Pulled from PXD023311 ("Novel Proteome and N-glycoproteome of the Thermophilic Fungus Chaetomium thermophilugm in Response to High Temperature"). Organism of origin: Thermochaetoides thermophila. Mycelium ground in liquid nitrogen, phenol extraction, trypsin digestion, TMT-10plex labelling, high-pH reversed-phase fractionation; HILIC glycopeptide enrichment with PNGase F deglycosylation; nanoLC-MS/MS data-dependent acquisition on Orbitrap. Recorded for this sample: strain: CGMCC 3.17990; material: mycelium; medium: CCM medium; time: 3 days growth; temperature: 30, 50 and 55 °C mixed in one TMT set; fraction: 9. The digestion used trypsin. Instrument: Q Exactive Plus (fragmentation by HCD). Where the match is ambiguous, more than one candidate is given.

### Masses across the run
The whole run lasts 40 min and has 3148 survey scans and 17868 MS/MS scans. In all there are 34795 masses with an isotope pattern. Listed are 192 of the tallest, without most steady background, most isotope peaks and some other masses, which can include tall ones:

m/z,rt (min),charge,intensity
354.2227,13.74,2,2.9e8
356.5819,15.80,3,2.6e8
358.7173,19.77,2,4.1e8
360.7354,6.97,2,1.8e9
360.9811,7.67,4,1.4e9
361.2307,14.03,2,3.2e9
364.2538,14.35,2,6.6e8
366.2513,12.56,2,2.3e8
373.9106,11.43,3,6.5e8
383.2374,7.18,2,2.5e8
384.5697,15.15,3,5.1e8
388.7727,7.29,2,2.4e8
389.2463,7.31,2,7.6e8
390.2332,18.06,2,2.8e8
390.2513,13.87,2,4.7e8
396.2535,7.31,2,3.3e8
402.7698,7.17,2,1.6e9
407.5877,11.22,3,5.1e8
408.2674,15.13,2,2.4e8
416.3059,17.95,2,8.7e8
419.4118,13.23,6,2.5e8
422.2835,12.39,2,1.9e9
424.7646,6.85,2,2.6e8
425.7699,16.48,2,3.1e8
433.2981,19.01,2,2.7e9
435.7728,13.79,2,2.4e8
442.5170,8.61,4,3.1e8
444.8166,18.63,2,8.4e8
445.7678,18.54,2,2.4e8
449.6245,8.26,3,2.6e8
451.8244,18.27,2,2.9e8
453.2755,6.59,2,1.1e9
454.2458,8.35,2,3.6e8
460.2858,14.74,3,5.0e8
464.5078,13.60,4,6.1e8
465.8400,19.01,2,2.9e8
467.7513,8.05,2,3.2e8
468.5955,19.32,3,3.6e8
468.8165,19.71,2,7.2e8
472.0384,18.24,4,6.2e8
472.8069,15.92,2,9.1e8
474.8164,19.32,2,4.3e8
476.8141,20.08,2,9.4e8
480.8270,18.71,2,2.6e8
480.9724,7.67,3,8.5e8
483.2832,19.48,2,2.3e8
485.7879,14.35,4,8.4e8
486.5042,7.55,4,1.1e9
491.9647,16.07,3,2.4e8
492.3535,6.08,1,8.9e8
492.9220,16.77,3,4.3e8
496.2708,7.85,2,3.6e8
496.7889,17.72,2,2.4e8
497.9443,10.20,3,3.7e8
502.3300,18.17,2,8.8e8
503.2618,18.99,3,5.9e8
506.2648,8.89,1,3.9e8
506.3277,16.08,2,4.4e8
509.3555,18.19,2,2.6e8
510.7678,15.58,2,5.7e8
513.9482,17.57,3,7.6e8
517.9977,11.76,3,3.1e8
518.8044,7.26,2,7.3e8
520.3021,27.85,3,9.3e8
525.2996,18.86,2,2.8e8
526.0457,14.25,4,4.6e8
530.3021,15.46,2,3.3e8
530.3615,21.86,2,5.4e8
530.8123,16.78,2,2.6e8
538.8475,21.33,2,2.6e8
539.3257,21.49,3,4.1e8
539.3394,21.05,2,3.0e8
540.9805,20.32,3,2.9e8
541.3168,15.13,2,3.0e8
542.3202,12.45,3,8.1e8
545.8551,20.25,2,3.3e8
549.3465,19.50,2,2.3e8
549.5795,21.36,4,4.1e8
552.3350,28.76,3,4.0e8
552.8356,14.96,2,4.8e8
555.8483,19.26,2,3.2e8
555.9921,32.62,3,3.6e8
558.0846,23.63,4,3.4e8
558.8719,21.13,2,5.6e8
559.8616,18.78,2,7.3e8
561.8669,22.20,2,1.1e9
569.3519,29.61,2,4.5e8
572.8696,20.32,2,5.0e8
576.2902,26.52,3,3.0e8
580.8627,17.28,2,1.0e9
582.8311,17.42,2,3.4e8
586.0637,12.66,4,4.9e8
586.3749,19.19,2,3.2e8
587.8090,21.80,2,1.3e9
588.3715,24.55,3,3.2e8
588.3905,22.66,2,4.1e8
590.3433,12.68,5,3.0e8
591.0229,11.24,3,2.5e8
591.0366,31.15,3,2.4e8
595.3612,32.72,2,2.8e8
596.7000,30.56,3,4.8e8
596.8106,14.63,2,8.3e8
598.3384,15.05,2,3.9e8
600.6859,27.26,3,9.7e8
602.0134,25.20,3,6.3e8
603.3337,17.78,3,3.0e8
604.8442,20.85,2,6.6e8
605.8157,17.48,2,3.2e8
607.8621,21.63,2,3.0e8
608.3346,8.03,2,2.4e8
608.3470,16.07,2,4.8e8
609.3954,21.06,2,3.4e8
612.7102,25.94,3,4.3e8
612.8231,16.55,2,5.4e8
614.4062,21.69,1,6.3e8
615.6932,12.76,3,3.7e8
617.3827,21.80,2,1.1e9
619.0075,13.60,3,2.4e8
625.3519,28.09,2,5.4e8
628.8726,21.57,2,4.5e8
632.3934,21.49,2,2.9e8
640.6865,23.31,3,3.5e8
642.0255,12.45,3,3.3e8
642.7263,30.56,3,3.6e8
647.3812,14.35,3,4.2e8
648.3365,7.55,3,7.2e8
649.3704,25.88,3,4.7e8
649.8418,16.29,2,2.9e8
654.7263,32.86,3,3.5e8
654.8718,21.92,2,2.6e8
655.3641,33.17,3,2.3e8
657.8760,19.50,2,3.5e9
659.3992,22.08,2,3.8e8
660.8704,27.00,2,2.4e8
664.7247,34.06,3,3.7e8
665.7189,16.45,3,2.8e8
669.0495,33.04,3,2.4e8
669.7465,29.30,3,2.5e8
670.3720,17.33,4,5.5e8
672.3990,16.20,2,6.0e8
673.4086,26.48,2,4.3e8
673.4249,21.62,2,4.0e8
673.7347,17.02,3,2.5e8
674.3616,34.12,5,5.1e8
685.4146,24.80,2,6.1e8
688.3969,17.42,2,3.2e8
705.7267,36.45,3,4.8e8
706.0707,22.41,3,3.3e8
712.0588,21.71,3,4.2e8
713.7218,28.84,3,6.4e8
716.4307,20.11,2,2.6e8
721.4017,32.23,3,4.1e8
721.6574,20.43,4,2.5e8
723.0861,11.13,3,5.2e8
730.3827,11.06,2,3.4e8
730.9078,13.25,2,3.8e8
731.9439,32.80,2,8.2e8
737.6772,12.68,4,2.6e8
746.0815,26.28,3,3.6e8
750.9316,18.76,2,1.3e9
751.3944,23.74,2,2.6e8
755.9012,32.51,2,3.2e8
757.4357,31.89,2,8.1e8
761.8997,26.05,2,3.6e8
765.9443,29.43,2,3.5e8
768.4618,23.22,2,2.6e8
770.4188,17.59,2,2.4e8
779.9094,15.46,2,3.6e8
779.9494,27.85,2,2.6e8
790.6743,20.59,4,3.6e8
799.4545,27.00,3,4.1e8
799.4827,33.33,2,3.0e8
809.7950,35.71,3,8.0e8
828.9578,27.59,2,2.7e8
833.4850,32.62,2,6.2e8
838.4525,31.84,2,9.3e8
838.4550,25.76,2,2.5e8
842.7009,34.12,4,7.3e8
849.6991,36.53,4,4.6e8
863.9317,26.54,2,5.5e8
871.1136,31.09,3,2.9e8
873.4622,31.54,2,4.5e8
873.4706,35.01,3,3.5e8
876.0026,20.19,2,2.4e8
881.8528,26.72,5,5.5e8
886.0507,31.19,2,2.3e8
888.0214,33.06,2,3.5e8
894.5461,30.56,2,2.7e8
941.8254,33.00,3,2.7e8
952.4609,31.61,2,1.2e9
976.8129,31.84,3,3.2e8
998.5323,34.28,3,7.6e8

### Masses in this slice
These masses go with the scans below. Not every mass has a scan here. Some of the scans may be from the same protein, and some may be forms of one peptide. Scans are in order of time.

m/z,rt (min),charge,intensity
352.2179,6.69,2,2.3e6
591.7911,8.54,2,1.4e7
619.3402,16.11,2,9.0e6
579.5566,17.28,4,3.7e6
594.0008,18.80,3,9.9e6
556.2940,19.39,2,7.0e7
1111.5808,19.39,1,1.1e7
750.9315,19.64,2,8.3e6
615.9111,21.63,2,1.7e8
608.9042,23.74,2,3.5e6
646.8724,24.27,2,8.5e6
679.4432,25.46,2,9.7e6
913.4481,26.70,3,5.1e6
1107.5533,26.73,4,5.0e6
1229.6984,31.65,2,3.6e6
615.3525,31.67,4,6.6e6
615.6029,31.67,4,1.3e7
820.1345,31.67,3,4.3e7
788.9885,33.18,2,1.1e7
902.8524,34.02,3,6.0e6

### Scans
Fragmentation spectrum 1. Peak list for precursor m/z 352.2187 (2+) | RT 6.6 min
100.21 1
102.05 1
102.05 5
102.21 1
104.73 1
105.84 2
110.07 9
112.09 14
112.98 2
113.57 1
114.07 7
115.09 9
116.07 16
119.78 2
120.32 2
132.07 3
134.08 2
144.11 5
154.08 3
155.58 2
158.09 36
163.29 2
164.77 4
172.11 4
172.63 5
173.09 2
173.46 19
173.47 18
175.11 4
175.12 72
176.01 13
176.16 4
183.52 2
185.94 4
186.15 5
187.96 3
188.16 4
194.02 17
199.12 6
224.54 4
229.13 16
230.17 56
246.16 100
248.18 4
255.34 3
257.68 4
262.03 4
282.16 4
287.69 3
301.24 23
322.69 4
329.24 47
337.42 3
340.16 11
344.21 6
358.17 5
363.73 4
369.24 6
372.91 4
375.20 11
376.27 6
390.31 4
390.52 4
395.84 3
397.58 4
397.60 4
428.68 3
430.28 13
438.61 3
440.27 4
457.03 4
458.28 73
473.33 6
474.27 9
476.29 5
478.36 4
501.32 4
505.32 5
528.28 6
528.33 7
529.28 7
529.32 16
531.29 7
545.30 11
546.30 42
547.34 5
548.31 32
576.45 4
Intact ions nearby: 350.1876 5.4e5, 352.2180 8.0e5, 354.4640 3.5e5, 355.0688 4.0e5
Assignment: no confident match

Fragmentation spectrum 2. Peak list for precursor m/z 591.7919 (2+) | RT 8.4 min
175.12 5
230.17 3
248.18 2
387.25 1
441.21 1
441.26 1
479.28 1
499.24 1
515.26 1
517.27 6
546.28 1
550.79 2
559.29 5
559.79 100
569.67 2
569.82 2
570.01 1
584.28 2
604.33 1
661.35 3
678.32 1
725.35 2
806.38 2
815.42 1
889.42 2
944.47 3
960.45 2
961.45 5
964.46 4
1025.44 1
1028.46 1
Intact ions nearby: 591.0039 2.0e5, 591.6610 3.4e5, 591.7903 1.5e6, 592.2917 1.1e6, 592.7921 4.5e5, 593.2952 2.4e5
Assignment: (+229.16)-M(+15.99)QYGPGER - fairly high, 90%
Protein: Saccharopine dehydrogenase [NADP(+), L-glutamate-forming] (CTHT_0065790, G0SGC1, Chaetomium thermophilum)
Peak identities:
175.12 → y1+
230.17 → whole tag
441.21 → y4-NH3+
441.26 → b2-CH4SO+
515.26 → y5+
559.79 → prec-CH4SO++
604.33 → b3-CH4SO+
661.35 → b4-CH4SO+
678.32 → y6+
725.35 → b4+
806.38 → y7+
815.42 → b6-CH4SO+
944.47 → b7-CH4SO+

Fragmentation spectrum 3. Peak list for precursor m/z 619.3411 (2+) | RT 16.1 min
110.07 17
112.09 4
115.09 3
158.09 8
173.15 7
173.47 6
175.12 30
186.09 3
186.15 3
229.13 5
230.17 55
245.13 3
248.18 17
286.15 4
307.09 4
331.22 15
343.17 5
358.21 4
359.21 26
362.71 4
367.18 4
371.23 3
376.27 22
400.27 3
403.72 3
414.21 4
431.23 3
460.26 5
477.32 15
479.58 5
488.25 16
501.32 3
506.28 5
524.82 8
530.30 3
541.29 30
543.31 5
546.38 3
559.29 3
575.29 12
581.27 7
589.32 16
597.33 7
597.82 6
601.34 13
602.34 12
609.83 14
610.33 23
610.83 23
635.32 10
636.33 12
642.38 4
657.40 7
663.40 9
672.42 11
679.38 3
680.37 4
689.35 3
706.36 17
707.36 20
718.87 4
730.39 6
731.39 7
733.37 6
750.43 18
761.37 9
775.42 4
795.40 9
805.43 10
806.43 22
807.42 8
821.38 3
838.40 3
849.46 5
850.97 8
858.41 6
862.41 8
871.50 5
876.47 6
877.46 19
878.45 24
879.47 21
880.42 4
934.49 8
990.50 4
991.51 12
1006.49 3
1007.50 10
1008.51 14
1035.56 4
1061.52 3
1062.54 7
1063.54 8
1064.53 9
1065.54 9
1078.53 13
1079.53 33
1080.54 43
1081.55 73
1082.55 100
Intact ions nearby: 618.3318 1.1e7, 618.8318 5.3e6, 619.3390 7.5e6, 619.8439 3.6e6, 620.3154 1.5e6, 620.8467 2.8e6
Assignment: (+229.16)-EFEAVAGGAR isolated at M+2 - fairly high, 90%
Protein: Cleavage and polyadenylation specificity factor subunit 2 (CTHT_0017020, G0S2F2, Chaetomium thermophilum)
Peak identities:
112.09 → R-NH3 immonium
158.09 → y1-NH3+
175.12 → y1+
229.13 → y2-NH3+
230.17 → whole tag
286.15 → y3-NH3+
331.22 → a1+
343.17 → y4-NH3+
359.21 → b1+
414.21 → y5-NH3+
431.23 → y5+
506.28 → b2+
530.30 → y6+
601.34 → y7+
635.32 → b3+
636.33 → b3+ iso1
706.36 → b4+
707.36 → b4+ iso1
730.39 → y8+
731.39 → y8+ iso1
805.43 → b5+
806.43 → b5+ iso1
876.47 → b6+
877.46 → y9+
990.50 → b8+
991.51 → b8+ iso1

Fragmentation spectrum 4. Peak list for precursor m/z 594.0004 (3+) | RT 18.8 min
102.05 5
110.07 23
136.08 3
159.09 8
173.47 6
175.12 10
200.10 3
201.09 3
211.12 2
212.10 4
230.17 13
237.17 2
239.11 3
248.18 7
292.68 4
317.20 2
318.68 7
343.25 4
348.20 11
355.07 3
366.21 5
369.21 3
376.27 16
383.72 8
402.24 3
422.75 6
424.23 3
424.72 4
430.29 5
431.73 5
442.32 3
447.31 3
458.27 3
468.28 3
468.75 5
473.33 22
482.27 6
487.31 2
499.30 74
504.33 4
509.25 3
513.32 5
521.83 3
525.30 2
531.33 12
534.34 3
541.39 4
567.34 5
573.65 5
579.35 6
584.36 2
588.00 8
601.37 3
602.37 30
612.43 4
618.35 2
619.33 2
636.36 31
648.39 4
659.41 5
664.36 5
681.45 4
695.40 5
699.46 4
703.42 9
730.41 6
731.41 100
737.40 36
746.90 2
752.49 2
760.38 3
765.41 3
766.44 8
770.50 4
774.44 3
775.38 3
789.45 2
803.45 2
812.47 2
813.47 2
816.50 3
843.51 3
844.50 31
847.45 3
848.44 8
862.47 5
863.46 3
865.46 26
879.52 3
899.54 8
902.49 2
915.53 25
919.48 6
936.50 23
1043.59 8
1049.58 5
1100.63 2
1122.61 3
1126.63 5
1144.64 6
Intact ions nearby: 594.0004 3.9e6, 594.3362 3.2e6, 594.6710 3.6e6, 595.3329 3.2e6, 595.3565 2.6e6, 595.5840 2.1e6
Assignment: (+229.16)-SLTAELAQTHPNIR - high, 99%
Protein: Short-chain dehydrogenase/reductase-like protein (CTHT_0004550, G0RXW7, Chaetomium thermophilum)
Peak identities:
102.05 → E immonium
110.07 → H immonium
175.12 → y1+
200.10 → internal-AQ
201.09 → internal-AE
211.12 → internal-TH-CO
212.10 → internal-PN
230.17 → whole tag
239.11 → internal-TH
317.20 → b1+
318.68 → y5++
369.21 → y6++
402.24 → y3+
424.23 → y7-H2O++
424.72 → y7-NH3++
430.29 → b2+
468.75 → y8++
482.27 → y4-NH3+
499.30 → y4+
513.32 → b3-H2O+
525.30 → y9++
531.33 → b3+
584.36 → b4-H2O+
588.00 → prec-H2O+++
602.37 → b4+
619.33 → y5-NH3+
636.36 → y5+
703.42 → a5+
731.41 → b5+
737.40 → y6+
746.90 → b12++
803.45 → b13++
816.50 → a6+
844.50 → b6+
847.45 → y7-H2O+
848.44 → y7-NH3+
865.46 → y7+
915.53 → b7+
919.48 → y8-NH3+
936.50 → y8+
1043.59 → b8+
1049.58 → y9+
1126.63 → b9-H2O+
1144.64 → b9+

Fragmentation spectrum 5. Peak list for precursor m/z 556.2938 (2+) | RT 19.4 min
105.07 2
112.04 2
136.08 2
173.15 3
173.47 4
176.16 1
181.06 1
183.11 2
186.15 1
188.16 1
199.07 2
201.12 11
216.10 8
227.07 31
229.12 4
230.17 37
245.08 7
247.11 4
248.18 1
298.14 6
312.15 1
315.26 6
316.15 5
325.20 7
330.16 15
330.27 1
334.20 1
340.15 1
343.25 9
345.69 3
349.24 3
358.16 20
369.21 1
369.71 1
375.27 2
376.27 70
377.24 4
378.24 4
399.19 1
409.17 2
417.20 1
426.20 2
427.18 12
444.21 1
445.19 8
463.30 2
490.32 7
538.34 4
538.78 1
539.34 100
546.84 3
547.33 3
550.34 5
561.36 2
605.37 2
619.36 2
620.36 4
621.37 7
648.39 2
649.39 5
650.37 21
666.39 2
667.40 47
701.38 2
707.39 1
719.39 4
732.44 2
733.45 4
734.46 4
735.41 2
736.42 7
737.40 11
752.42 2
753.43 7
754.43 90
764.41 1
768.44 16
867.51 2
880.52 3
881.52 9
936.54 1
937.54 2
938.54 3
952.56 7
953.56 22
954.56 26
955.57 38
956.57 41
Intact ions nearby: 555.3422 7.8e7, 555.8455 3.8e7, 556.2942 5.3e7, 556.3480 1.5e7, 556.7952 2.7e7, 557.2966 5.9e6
Assignment: (+42.01)-SDLSQYK(+229.16) - high, 99%
Protein: Saccharopine dehydrogenase [NADP(+), L-glutamate-forming] (CTHT_0065790, G0SGC1, Chaetomium thermophilum)
Peak identities:
136.08 → Y immonium
183.11 → internal-LS-H2O
201.12 → internal-LS
216.10 → internal-SQ
227.07 → b2-H2O+
229.12 → internal-DL
230.17 → whole tag
245.08 → b2+
298.14 → internal-DLS-H2O
316.15 → internal-DLS
330.16 → a3+
340.15 → b3-H2O+
358.16 → b3+
369.21 → y4-NH3++
376.27 → y1+
417.20 → a4+
427.18 → b4-H2O+
444.21 → internal-DLSQ
445.19 → b4+
539.34 → y2+
649.39 → y3-H2O+
650.37 → y3-NH3+
667.40 → y3+
736.42 → y4-H2O+
737.40 → y4-NH3+
754.43 → y4+
867.51 → y5+

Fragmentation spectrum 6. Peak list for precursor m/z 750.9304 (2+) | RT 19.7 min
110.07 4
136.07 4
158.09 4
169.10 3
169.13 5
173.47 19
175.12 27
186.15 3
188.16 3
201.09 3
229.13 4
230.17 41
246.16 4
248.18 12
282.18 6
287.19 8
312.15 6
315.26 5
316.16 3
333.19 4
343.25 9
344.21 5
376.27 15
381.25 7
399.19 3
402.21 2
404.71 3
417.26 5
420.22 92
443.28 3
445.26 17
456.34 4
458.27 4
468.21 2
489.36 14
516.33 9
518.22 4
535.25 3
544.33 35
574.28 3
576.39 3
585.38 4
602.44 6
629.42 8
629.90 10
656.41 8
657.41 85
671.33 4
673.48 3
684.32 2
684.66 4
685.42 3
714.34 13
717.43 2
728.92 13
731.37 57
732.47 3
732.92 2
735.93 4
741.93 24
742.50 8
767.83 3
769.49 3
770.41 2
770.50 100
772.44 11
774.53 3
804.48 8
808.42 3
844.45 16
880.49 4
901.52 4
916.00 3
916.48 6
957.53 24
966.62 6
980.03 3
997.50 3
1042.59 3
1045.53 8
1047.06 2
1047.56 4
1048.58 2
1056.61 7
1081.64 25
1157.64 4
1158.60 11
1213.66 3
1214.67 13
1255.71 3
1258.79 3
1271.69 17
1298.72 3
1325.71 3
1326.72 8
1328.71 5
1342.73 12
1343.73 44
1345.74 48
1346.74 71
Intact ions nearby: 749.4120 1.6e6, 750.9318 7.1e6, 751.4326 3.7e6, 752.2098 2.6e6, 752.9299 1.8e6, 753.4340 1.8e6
Assignment: (+229.16)-GGTVLIPVDSSAR - high, 99%
Protein: Cleavage and polyadenylation specificity factor subunit 2 (CTHT_0017020, G0S2F2, Chaetomium thermophilum)
Peak identities:
158.09 → y1-NH3+
175.12 → y1+
229.13 → y2-NH3+
230.17 → whole tag
246.16 → y2+
287.19 → b1+
312.15 → internal-PVD
316.16 → y3-NH3+
333.19 → y3+
344.21 → b2+
399.19 → internal-PVDS
402.21 → y4-H2O+
417.26 → a3+
420.22 → y4+
445.26 → b3+
516.33 → a4+
518.22 → y5-NH3+
535.25 → y5+
544.33 → b4+
629.42 → a5+
657.41 → b5+
714.34 → y7-NH3+
731.37 → y7+
741.93 → prec-H2O++
742.50 → a6+
770.50 → b6+
844.45 → y8+
957.53 → y9+
966.62 → b8+
1056.61 → y10+
1081.64 → b9+
1157.64 → y11+
1214.67 → y12+
1255.71 → b11+
Probably co-isolated: (+229.16)-LIEATGSPSGAIR (2+), giving b2+ 456.34, b3+ 585.38, b4+ 656.41, b7+ 901.52, y10+ 916.48, y11+ 1045.53, y12+ 1158.60, b11+ 1213.66

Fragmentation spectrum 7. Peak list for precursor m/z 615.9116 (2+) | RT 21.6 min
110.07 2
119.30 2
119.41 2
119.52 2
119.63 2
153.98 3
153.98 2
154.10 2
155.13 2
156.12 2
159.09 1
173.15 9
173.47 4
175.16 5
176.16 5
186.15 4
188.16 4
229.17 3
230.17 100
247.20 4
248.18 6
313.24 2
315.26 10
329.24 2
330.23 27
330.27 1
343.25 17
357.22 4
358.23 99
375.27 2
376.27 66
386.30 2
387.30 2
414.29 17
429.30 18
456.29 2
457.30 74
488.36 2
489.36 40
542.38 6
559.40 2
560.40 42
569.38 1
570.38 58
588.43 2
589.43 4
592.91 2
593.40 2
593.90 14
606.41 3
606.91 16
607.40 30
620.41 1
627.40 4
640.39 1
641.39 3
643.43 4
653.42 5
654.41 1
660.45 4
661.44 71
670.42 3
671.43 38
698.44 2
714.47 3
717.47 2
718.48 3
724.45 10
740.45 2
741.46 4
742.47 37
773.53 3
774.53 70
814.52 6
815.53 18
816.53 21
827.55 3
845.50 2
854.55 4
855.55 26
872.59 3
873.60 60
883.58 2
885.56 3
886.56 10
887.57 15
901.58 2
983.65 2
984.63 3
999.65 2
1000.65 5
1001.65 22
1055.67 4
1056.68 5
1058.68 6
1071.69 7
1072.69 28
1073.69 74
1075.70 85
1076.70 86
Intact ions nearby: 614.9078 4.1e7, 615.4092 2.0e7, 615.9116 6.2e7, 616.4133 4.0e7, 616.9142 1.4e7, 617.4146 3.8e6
Assignment: (+229.16)-QVLTALK(+229.16) - high, 99%
Protein: Uncharacterized protein (CTHT_0052320, G0SDM6, Chaetomium thermophilum)
Peak identities:
230.17 → whole tag
330.23 → a1+
358.23 → b1+
376.27 → y1+
429.30 → a2+
457.30 → b2+
489.36 → y2+
542.38 → a3+
560.40 → y3+
570.38 → b3+
606.91 → prec-H2O++
607.40 → prec-NH3++
643.43 → y4-H2O+
653.42 → b4-H2O+
661.44 → y4+
671.43 → b4+
714.47 → a5+
724.45 → b5-H2O+
742.47 → b5+
774.53 → y5+
827.55 → a6+
855.55 → b6+
873.60 → y6+

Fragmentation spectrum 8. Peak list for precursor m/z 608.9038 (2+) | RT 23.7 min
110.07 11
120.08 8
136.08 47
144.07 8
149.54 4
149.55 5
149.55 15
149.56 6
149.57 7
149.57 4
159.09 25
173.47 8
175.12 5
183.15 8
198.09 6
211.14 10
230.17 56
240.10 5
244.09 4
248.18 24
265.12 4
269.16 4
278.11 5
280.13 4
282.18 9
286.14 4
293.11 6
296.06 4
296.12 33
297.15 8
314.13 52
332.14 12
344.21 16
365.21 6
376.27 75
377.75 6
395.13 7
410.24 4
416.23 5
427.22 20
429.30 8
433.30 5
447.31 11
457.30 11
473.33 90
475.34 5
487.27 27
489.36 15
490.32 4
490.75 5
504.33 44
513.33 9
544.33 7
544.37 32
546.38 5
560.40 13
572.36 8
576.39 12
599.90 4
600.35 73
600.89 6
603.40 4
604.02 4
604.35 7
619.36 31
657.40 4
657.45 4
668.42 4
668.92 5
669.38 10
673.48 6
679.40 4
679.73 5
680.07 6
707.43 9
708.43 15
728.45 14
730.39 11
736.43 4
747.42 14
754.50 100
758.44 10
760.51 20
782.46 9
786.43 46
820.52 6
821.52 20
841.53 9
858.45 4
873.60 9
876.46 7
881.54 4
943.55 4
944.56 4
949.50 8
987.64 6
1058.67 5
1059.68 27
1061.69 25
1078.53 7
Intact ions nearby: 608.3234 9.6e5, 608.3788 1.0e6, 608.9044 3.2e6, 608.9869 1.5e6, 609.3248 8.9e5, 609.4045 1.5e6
Assignment: (+229.16)-NISLALK(+229.16) - fairly high, 90%
Protein: E3 ubiquitin-protein ligase listerin (CTHT_0037220, G0S7W4, Chaetomium thermophilum)
Peak identities:
230.17 → whole tag
344.21 → b1+
376.27 → y1+
429.30 → a2+
457.30 → b2+
489.36 → y2+
544.33 → b3+
560.40 → y3+
599.90 → prec-H2O++
673.48 → y4+
728.45 → b5+
760.51 → y5+
841.53 → b6+
873.60 → y6+
Probably co-isolated: (+229.16)-DAALWYEQDGAK(+229.16) (3+), giving b2+ 416.23, y2+ 447.31, b3+ 487.27, y3+ 504.33, b4+ 600.35, y4+ 619.36, y5+ 747.42, b5+ 786.43, y6+ 876.46, b6+ 949.50, b7+ 1078.53

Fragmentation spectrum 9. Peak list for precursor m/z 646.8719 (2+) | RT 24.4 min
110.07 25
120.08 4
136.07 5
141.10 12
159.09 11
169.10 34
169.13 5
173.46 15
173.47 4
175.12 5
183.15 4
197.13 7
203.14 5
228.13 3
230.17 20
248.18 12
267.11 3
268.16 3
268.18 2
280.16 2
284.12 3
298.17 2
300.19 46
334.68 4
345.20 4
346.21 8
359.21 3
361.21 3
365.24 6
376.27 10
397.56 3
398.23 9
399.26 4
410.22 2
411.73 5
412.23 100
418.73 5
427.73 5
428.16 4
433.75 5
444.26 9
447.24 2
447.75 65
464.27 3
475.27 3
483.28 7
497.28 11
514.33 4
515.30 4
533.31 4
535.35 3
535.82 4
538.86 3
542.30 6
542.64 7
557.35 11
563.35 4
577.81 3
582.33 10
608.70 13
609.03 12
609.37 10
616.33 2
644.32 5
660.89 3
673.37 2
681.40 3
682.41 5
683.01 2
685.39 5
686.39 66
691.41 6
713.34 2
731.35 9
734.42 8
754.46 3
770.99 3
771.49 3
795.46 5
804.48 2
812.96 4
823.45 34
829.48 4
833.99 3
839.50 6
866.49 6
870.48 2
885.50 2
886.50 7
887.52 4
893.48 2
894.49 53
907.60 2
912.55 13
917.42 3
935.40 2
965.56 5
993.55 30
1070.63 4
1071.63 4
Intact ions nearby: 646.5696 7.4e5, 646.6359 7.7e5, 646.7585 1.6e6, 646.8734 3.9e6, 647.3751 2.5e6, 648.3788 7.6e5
Assignment: (+229.16)-DVIEHAVPAL - high, 99%
Protein: ER membrane protein complex subunit 4 (CTHT_0039480, G0S4A5, Chaetomium thermophilum)
Peak identities:
110.07 → H immonium
141.10 → internal-PA-CO
169.10 → internal-PA
169.13 → internal-VP-CO
197.13 → internal-VP
203.14 → y2+
230.17 → whole tag
267.11 → internal-EH
268.16 → internal-AVP
300.19 → y3+
345.20 → b1+
399.26 → y4+
412.23 → b5++
444.26 → b2+
447.75 → b6++
497.28 → b7++
557.35 → b3+
686.39 → b4+
795.46 → a5+
823.45 → b5+
866.49 → a6+
894.49 → b6+
965.56 → a7+
993.55 → b7+

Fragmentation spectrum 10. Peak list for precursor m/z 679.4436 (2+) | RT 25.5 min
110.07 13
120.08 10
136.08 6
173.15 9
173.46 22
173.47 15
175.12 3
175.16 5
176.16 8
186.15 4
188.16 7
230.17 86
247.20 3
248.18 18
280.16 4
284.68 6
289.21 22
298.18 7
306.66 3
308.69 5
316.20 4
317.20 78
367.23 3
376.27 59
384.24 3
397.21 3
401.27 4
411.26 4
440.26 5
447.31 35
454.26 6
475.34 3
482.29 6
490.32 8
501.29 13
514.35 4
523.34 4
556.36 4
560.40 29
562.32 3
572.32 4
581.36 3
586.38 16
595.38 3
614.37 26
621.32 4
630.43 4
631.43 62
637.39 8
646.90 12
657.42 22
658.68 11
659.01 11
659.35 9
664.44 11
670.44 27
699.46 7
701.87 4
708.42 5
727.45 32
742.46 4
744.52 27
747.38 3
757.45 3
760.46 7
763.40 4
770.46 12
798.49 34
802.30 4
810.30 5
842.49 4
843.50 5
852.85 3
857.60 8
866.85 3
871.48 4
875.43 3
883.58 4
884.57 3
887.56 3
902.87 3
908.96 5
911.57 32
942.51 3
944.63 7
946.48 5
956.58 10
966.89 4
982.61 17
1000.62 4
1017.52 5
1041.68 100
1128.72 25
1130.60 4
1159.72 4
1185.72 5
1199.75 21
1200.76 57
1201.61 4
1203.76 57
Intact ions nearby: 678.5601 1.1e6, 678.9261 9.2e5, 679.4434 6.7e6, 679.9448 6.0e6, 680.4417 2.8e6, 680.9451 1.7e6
Assignment: (+229.16)-SPSLIALAK(+229.16) - high, 99%
Protein: Methyltransferase type 11 domain-containing protein (CTHT_0008400, G0S016, Chaetomium thermophilum)
Peak identities:
230.17 → whole tag
280.16 → internal-PSL-H2O
289.21 → a1+
298.18 → internal-PSL
317.20 → b1+
376.27 → y1+
411.26 → internal-PSLI
447.31 → y2+
482.29 → internal-PSLIA
501.29 → b3+
560.40 → y3+
586.38 → a4+
595.38 → internal-PSLIAL
614.37 → b4+
631.43 → y4+
670.44 → prec-H2O++
699.46 → a5+
727.45 → b5+
744.52 → y5+
798.49 → b6+
857.60 → y6+
883.58 → a7+
911.57 → b7+
944.63 → y7+
982.61 → b8+
1041.68 → y8+
Probably co-isolated: (+229.16)-ALVEGAHLAAQLGLEC(+57.02)R (3+), giving y1+ 175.12, y6+ 747.38, b6+ 770.46, y7+ 875.43, y8+ 946.48, y10+ 1130.60

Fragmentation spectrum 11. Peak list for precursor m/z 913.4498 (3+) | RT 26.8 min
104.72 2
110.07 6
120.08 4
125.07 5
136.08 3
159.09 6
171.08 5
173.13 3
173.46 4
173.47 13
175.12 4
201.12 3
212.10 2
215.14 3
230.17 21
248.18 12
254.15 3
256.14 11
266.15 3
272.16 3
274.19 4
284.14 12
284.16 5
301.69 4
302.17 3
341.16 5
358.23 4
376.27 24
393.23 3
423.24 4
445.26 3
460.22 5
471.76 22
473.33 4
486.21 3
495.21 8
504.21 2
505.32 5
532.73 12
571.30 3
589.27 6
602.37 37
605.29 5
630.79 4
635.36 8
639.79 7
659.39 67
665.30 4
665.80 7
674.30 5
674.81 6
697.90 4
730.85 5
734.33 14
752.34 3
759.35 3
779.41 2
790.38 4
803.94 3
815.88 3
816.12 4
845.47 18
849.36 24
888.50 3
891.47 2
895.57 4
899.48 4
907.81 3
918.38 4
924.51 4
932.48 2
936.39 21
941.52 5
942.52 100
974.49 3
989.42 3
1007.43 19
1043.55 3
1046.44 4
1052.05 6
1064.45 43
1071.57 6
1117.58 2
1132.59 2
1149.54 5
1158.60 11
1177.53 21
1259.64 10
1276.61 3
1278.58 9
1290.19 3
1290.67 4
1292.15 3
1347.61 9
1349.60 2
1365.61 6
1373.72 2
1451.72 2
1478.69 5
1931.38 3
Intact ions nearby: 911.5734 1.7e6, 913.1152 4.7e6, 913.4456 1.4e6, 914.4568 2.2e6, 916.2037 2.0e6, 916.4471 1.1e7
Assignment: (+229.16)-QSC(+57.02)EN(+0.98)SAGLTSLTSEPWGPEK(+229.16) isolated at M+1 - fairly high, 90%
Protein: Uncharacterized protein (CTHT_0052320, G0SDM6, Chaetomium thermophilum)
Peak identities:
159.09 → W immonium
173.13 → internal-SL-CO
201.12 → internal-SL
215.14 → internal-LT
230.17 → whole tag
254.15 → internal-GLT-H2O
256.14 → internal-PW-CO
272.16 → internal-GLT
284.14 → internal-PW
284.16 → internal-LTS-H2O
301.69 → y3++
302.17 → internal-LTS
341.16 → internal-PWG
358.23 → b1+
376.27 → y1+
423.24 → y5++
445.26 → b2+
471.76 → y6++
505.32 → y2+
602.37 → y3+
605.29 → b3+
659.39 → y4+
734.33 → b4+
845.47 → y5+
849.36 → b5+
918.38 → b6-H2O+
924.51 → y6-H2O+
936.39 → b6+
942.52 → y6+
989.42 → b7-H2O+
1007.43 → b7+
1046.44 → b8-H2O+
1064.45 → b8+
1071.57 → y7+
1149.54 → a9+
1158.60 → y8+
1177.53 → b9+
1259.64 → y9+
1278.58 → b10+
1347.61 → b11-H2O+
1365.61 → b11+
1478.69 → b12+

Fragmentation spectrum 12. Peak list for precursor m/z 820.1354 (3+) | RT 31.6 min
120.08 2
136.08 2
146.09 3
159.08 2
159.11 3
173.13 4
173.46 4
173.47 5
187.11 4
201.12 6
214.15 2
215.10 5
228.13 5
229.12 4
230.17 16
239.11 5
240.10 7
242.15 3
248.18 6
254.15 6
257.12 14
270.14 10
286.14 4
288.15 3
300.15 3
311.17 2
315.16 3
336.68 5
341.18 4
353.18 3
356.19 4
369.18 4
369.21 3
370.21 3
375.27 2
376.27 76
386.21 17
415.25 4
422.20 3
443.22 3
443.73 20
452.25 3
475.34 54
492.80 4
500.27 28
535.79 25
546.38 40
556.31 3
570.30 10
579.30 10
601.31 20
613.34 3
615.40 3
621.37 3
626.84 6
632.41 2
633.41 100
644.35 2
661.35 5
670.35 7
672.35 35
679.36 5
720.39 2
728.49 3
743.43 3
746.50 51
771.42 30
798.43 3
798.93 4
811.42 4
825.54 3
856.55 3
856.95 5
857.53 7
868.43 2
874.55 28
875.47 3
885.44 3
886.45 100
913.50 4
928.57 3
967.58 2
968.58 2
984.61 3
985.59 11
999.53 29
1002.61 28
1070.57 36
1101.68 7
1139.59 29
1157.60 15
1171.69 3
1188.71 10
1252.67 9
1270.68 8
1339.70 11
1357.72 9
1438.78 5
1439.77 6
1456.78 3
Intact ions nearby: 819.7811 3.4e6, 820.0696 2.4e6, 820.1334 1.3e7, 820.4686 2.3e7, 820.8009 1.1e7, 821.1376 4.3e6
Assignment: (+229.16)-GQGEAVDLASLSVQQLSAVK(+229.16) - high, 99%
Protein: Uncharacterized protein (CTHT_0008950, G0S070, Chaetomium thermophilum)
Peak identities:
159.08 → internal-AS
159.11 → internal-SV-CO
173.13 → internal-SL-CO
187.11 → internal-SV
201.12 → internal-SL
214.15 → internal-QL-CO
215.10 → internal-VD
228.13 → internal-VQ
229.12 → internal-DL
230.17 → whole tag
242.15 → internal-QL
257.12 → internal-QQ
270.14 → internal-SLS-H2O
286.14 → internal-AVD
288.15 → internal-SLS
300.15 → internal-EAV
315.16 → internal-SVQ
356.19 → internal-VQQ
370.21 → internal-QQL
376.27 → y1+
415.25 → b2+
443.22 → internal-SVQQ
475.34 → y2+
492.80 → y7-H2O++
546.38 → y3+
601.31 → b4+
615.40 → y4-H2O+
633.41 → y4+
672.35 → b5+
728.49 → y5-H2O+
743.43 → a6+
746.50 → y5+
771.42 → b6+
856.55 → y6-H2O+
857.53 → y6-NH3+
868.43 → b7-H2O+
874.55 → y6+
886.45 → b7+
984.61 → y7-H2O+
985.59 → y7-NH3+
999.53 → b8+
1002.61 → y7+
1070.57 → b9+
1101.68 → y8+
1139.59 → b10-H2O+
1157.60 → b10+
1171.69 → y9-NH3+
1188.71 → y9+
1252.67 → b11-H2O+
1270.68 → b11+
1339.70 → b12-H2O+
1357.72 → b12+
1438.78 → b13-H2O+
1439.77 → b13-H2O+ iso1
1456.78 → b13+

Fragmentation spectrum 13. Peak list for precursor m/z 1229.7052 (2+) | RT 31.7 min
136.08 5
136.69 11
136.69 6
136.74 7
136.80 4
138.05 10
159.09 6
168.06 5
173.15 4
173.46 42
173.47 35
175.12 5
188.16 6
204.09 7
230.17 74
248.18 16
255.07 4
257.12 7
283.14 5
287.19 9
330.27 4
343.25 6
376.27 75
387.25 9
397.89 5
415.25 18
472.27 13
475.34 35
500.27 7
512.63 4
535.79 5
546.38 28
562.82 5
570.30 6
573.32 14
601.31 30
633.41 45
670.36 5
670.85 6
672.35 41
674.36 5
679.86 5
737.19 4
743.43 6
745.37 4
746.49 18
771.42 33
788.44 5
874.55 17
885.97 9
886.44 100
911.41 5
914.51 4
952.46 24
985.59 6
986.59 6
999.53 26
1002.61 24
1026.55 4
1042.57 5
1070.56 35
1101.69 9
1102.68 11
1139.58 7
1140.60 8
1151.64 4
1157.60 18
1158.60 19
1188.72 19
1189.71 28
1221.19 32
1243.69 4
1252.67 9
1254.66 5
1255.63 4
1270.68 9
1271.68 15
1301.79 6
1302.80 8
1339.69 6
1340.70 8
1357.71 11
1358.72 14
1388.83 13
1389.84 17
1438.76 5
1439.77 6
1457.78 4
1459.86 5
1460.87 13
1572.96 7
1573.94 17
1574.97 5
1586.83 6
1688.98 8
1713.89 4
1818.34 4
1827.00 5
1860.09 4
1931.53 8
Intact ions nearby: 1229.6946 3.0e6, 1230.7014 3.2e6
The same neutral mass as scan 12, in a different charge state and at about the same time. Recurring here: scan 12's y2+, y3+, y4+, y5+, y6+, y7+, y8+ and y9+.
Assignment: (+229.16)-GQGEAVDLASLSVQQLSAVK(+229.16) - fairly high, 90%
Protein: Uncharacterized protein (CTHT_0008950, G0S070, Chaetomium thermophilum)
Peak identities:
230.17 → whole tag
257.12 → internal-QQ
287.19 → b1+
376.27 → y1+
387.25 → a2+
415.25 → b2+
472.27 → b3+
475.34 → y2+
546.38 → y3+
573.32 → a4+
601.31 → b4+
633.41 → y4+
672.35 → b5+
743.43 → a6+
746.49 → y5+
771.42 → b6+
874.55 → y6+
886.44 → b7+
985.59 → y7-NH3+
986.59 → y7-NH3+ iso1
999.53 → b8+
1002.61 → y7+
1042.57 → a9+
1070.56 → b9+
1101.69 → y8+
1102.68 → y8+ iso1
1139.58 → b10-H2O+
1157.60 → b10+
1158.60 → b10+ iso1
1188.72 → y9+
1189.71 → y9+ iso1
1221.19 → prec-NH3++
1252.67 → b11-H2O+
1270.68 → b11+
1301.79 → y10+
1302.80 → y10+ iso1
1340.70 → b12-NH3+
1357.71 → b12+
1358.72 → b12+ iso1
1388.83 → y11+
1389.84 → y11+ iso1
1438.76 → b13-H2O+
1439.77 → b13-H2O+ iso1
1459.86 → y12+
1572.96 → y13+

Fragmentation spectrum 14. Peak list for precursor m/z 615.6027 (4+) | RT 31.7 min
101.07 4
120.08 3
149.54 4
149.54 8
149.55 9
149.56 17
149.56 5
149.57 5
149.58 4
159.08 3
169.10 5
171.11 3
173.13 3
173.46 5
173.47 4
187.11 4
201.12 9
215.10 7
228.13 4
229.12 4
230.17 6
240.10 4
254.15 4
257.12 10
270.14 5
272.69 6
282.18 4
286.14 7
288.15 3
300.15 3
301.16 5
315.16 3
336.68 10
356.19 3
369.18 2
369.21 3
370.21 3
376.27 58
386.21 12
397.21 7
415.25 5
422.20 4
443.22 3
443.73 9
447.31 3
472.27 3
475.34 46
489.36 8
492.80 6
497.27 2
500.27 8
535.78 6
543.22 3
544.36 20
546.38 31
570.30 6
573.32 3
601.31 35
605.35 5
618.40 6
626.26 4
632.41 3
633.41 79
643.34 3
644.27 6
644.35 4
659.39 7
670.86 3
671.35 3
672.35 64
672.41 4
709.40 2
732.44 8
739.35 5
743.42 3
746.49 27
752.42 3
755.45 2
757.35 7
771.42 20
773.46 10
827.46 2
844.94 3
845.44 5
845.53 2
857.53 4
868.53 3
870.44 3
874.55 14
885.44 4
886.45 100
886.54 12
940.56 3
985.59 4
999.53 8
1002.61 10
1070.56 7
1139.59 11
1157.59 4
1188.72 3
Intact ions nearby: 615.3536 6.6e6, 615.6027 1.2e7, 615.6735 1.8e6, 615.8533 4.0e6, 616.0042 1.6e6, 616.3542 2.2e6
Assignment: (+229.16)-GQGEAVDLASLSVQQLSAVK(+229.16) isolated at M+1 - high, 99%
Protein: Uncharacterized protein (CTHT_0008950, G0S070, Chaetomium thermophilum)
Peak identities:
101.07 → Q immonium
159.08 → internal-AS
169.10 → internal-SV-H2O
171.11 → internal-AV
173.13 → internal-SL-CO
187.11 → internal-SV
201.12 → internal-SL
215.10 → internal-VD
228.13 → internal-VQ
229.12 → internal-DL
230.17 → whole tag
257.12 → internal-QQ
270.14 → internal-SLS-H2O
286.14 → internal-AVD
288.15 → internal-SLS
300.15 → internal-EAV
315.16 → internal-SVQ
356.19 → internal-VQQ
370.21 → internal-QQL
376.27 → y1+
415.25 → b2+
443.22 → internal-SVQQ
472.27 → b3+
475.34 → y2+
492.80 → y7-H2O++
546.38 → y3+
573.32 → a4+
601.31 → b4+
633.41 → y4+
644.35 → a5+
672.35 → b5+
743.42 → a6+
746.49 → y5+
771.42 → b6+
857.53 → y6-NH3+
874.55 → y6+
886.45 → b7+
985.59 → y7-NH3+
999.53 → b8+
1002.61 → y7+
1070.56 → b9+
1139.59 → b10-H2O+
1157.59 → b10+
1188.72 → y9+

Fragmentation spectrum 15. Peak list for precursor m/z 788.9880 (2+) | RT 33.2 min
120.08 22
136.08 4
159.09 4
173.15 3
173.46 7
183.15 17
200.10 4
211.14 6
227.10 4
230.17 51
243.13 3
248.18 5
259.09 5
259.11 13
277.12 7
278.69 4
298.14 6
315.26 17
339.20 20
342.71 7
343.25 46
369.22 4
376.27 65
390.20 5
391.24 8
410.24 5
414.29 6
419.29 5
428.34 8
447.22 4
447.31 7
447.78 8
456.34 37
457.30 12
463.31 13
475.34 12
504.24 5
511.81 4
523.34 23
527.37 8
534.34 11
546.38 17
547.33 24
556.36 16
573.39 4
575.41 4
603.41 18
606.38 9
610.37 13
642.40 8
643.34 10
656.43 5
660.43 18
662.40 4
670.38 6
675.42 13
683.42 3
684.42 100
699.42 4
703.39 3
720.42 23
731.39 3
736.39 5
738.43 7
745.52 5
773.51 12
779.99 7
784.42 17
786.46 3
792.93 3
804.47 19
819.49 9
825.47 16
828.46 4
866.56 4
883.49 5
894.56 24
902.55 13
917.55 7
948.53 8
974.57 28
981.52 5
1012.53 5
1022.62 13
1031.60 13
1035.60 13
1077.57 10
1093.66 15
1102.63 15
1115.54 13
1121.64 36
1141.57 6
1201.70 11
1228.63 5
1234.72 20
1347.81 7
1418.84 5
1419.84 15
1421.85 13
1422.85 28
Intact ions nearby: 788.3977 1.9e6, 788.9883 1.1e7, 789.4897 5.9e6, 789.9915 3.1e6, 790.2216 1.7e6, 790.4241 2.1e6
Assignment: (+229.16)-WK(+229.16)EEAVK(+229.16) - medium, 75%
Protein: F-box domain-containing protein (CTHT_0028420, G0S7K0, Chaetomium thermophilum), if the peptide is right
Peak identities:
159.09 → W immonium
230.17 → whole tag
376.27 → y1+
475.34 → y2+
546.38 → y3+
675.42 → y4+
745.52 → a2+
773.51 → b2+
779.99 → prec-H2O++
786.46 → y5-H2O+
804.47 → y5+
902.55 → b3+
1031.60 → b4+
1102.63 → b5+
1201.70 → b6+

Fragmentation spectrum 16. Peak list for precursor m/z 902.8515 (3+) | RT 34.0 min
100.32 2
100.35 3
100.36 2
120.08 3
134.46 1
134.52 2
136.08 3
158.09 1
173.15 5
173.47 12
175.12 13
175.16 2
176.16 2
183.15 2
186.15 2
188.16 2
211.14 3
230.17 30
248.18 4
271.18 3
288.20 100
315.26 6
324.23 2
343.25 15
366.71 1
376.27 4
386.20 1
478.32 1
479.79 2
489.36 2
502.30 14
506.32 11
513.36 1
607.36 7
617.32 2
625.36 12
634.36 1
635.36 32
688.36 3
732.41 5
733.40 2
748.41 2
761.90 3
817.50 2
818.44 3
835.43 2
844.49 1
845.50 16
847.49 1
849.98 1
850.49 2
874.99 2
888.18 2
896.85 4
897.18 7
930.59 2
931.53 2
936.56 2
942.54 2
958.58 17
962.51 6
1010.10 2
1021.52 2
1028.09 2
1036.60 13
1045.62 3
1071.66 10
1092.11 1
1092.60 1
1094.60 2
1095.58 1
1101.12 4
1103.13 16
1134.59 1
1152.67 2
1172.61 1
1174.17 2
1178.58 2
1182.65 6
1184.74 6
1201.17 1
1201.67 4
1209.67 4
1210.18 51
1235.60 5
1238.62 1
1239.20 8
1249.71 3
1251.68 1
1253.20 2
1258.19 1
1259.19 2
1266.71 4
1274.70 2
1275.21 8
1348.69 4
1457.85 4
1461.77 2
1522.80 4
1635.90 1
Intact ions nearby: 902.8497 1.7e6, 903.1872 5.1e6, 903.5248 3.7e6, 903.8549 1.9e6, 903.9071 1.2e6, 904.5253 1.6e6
Assignment: (+229.16)-LYEPILILGTD(+57.02)K(+229.16)FADVDIR - low, 50%
Protein: 40S ribosomal protein S16-like protein (CTHT_0054540, G0SBR7, Chaetomium thermophilum), if the peptide is right
Peak identities:
120.08 → F immonium
136.08 → Y immonium
158.09 → y1-NH3+
175.12 → y1+
183.15 → internal-PI-CO
211.14 → internal-PI
230.17 → whole tag
271.18 → y2-NH3+
288.20 → y2+
315.26 → a1+
324.23 → internal-PIL
343.25 → b1+
386.20 → y3-NH3+
478.32 → a2+
502.30 → y4+
506.32 → b2+
607.36 → a3+
617.32 → y5+
635.36 → b3+
688.36 → y6+
732.41 → b4+
748.41 → internal-D(+57.02)K(+229.16)FA
761.90 → y11++
817.50 → a5+
818.44 → y12++
835.43 → y7+
845.50 → b5+
874.99 → y13++
896.85 → prec-H2O+++
897.18 → prec-NH3+++
930.59 → a6+
931.53 → y14++
936.56 → b12++
958.58 → b6+
1010.10 → b13++
1028.09 → y16-NH3++
1036.60 → y16++
1045.62 → b14++
1071.66 → b7+
1092.11 → y17-H2O++
1092.60 → y17-NH3++
1094.60 → b15-NH3++
1101.12 → y17++
1103.13 → b15++
1152.67 → b16++
1182.65 → y18++
1184.74 → b8+
1201.17 → b17-H2O++
1201.67 → b17-NH3++
1210.18 → b17++
1258.19 → b18-NH3++
1266.71 → b18++
1522.80 → y11+
1635.90 → y12+

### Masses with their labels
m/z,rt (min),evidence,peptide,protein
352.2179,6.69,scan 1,no label,-
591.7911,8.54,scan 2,(+229.16)-M(+15.99)QYGPGER,"Saccharopine dehydrogenase [NADP(+), L-glutamate-forming] (G0SGC1)"
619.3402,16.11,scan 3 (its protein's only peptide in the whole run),(+229.16)-EFEAVAGGAR isolated at M+2,Cleavage and polyadenylation specificity factor subunit 2 (G0S2F2) (rests on one peptide)
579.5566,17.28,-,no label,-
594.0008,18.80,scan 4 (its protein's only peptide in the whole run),(+229.16)-SLTAELAQTHPNIR,Short-chain dehydrogenase/reductase-like protein (G0RXW7) (rests on one peptide)
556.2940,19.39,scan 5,(+42.01)-SDLSQYK(+229.16),"Saccharopine dehydrogenase [NADP(+), L-glutamate-forming] (G0SGC1)"
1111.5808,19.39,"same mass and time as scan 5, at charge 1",(+42.01)-SDLSQYK(+229.16),"Saccharopine dehydrogenase [NADP(+), L-glutamate-forming] (G0SGC1)"
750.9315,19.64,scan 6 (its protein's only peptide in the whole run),(+229.16)-GGTVLIPVDSSAR,Cleavage and polyadenylation specificity factor subunit 2 (G0S2F2) (rests on one peptide)
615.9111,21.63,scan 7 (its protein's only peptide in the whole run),(+229.16)-QVLTALK(+229.16),Uncharacterized protein (G0SDM6) (rests on one peptide)
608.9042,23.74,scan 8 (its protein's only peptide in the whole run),(+229.16)-NISLALK(+229.16),E3 ubiquitin-protein ligase listerin (G0S7W4) (rests on one peptide)
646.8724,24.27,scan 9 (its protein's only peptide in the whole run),(+229.16)-DVIEHAVPAL,ER membrane protein complex subunit 4 (G0S4A5) (rests on one peptide)
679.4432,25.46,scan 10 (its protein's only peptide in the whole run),(+229.16)-SPSLIALAK(+229.16),Methyltransferase type 11 domain-containing protein (G0S016) (rests on one peptide)
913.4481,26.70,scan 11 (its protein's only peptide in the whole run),(+229.16)-QSC(+57.02)EN(+0.98)SAGLTSLTSEPWGPEK(+229.16) isolated at M+1,Uncharacterized protein (G0SDM6) (rests on one peptide)
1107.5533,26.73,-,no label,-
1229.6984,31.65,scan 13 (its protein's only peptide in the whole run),(+229.16)-GQGEAVDLASLSVQQLSAVK(+229.16),Uncharacterized protein (G0S070) (rests on one peptide)
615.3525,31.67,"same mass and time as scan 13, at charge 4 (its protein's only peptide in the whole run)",(+229.16)-GQGEAVDLASLSVQQLSAVK(+229.16),Uncharacterized protein (G0S070) (rests on one peptide)
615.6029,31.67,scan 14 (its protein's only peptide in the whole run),(+229.16)-GQGEAVDLASLSVQQLSAVK(+229.16) isolated at M+1,Uncharacterized protein (G0S070) (rests on one peptide)
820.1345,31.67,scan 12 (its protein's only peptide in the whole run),(+229.16)-GQGEAVDLASLSVQQLSAVK(+229.16),Uncharacterized protein (G0S070) (rests on one peptide)
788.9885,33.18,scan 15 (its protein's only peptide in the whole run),(+229.16)-WK(+229.16)EEAVK(+229.16) (uncertain),"F-box domain-containing protein (G0S7K0), if the peptide is right (rests on one peptide)"
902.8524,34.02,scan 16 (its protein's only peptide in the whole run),(+229.16)-LYEPILILGTD(+57.02)K(+229.16)FADVDIR (uncertain),"40S ribosomal protein S16-like protein (G0SBR7), if the peptide is right (rests on one peptide)"

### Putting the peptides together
- Scans 2 and 5: 2 peptides of Saccharopine dehydrogenase [NADP(+), L-glutamate-forming] (CTHT_0065790, G0SGC1, Chaetomium thermophilum). These scans cover residues 2-8 and 351-358 of its 450 residues.
- Scans 3 and 6: 2 peptides of Cleavage and polyadenylation specificity factor subunit 2 (CTHT_0017020, G0S2F2, Chaetomium thermophilum). These scans cover residues 276-288 and 344-353 of its 998 residues.
- Scans 7 and 11: 2 peptides of Uncharacterized protein (CTHT_0052320, G0SDM6, Chaetomium thermophilum). These scans cover residues 268-274 and 293-313 of its 318 residues.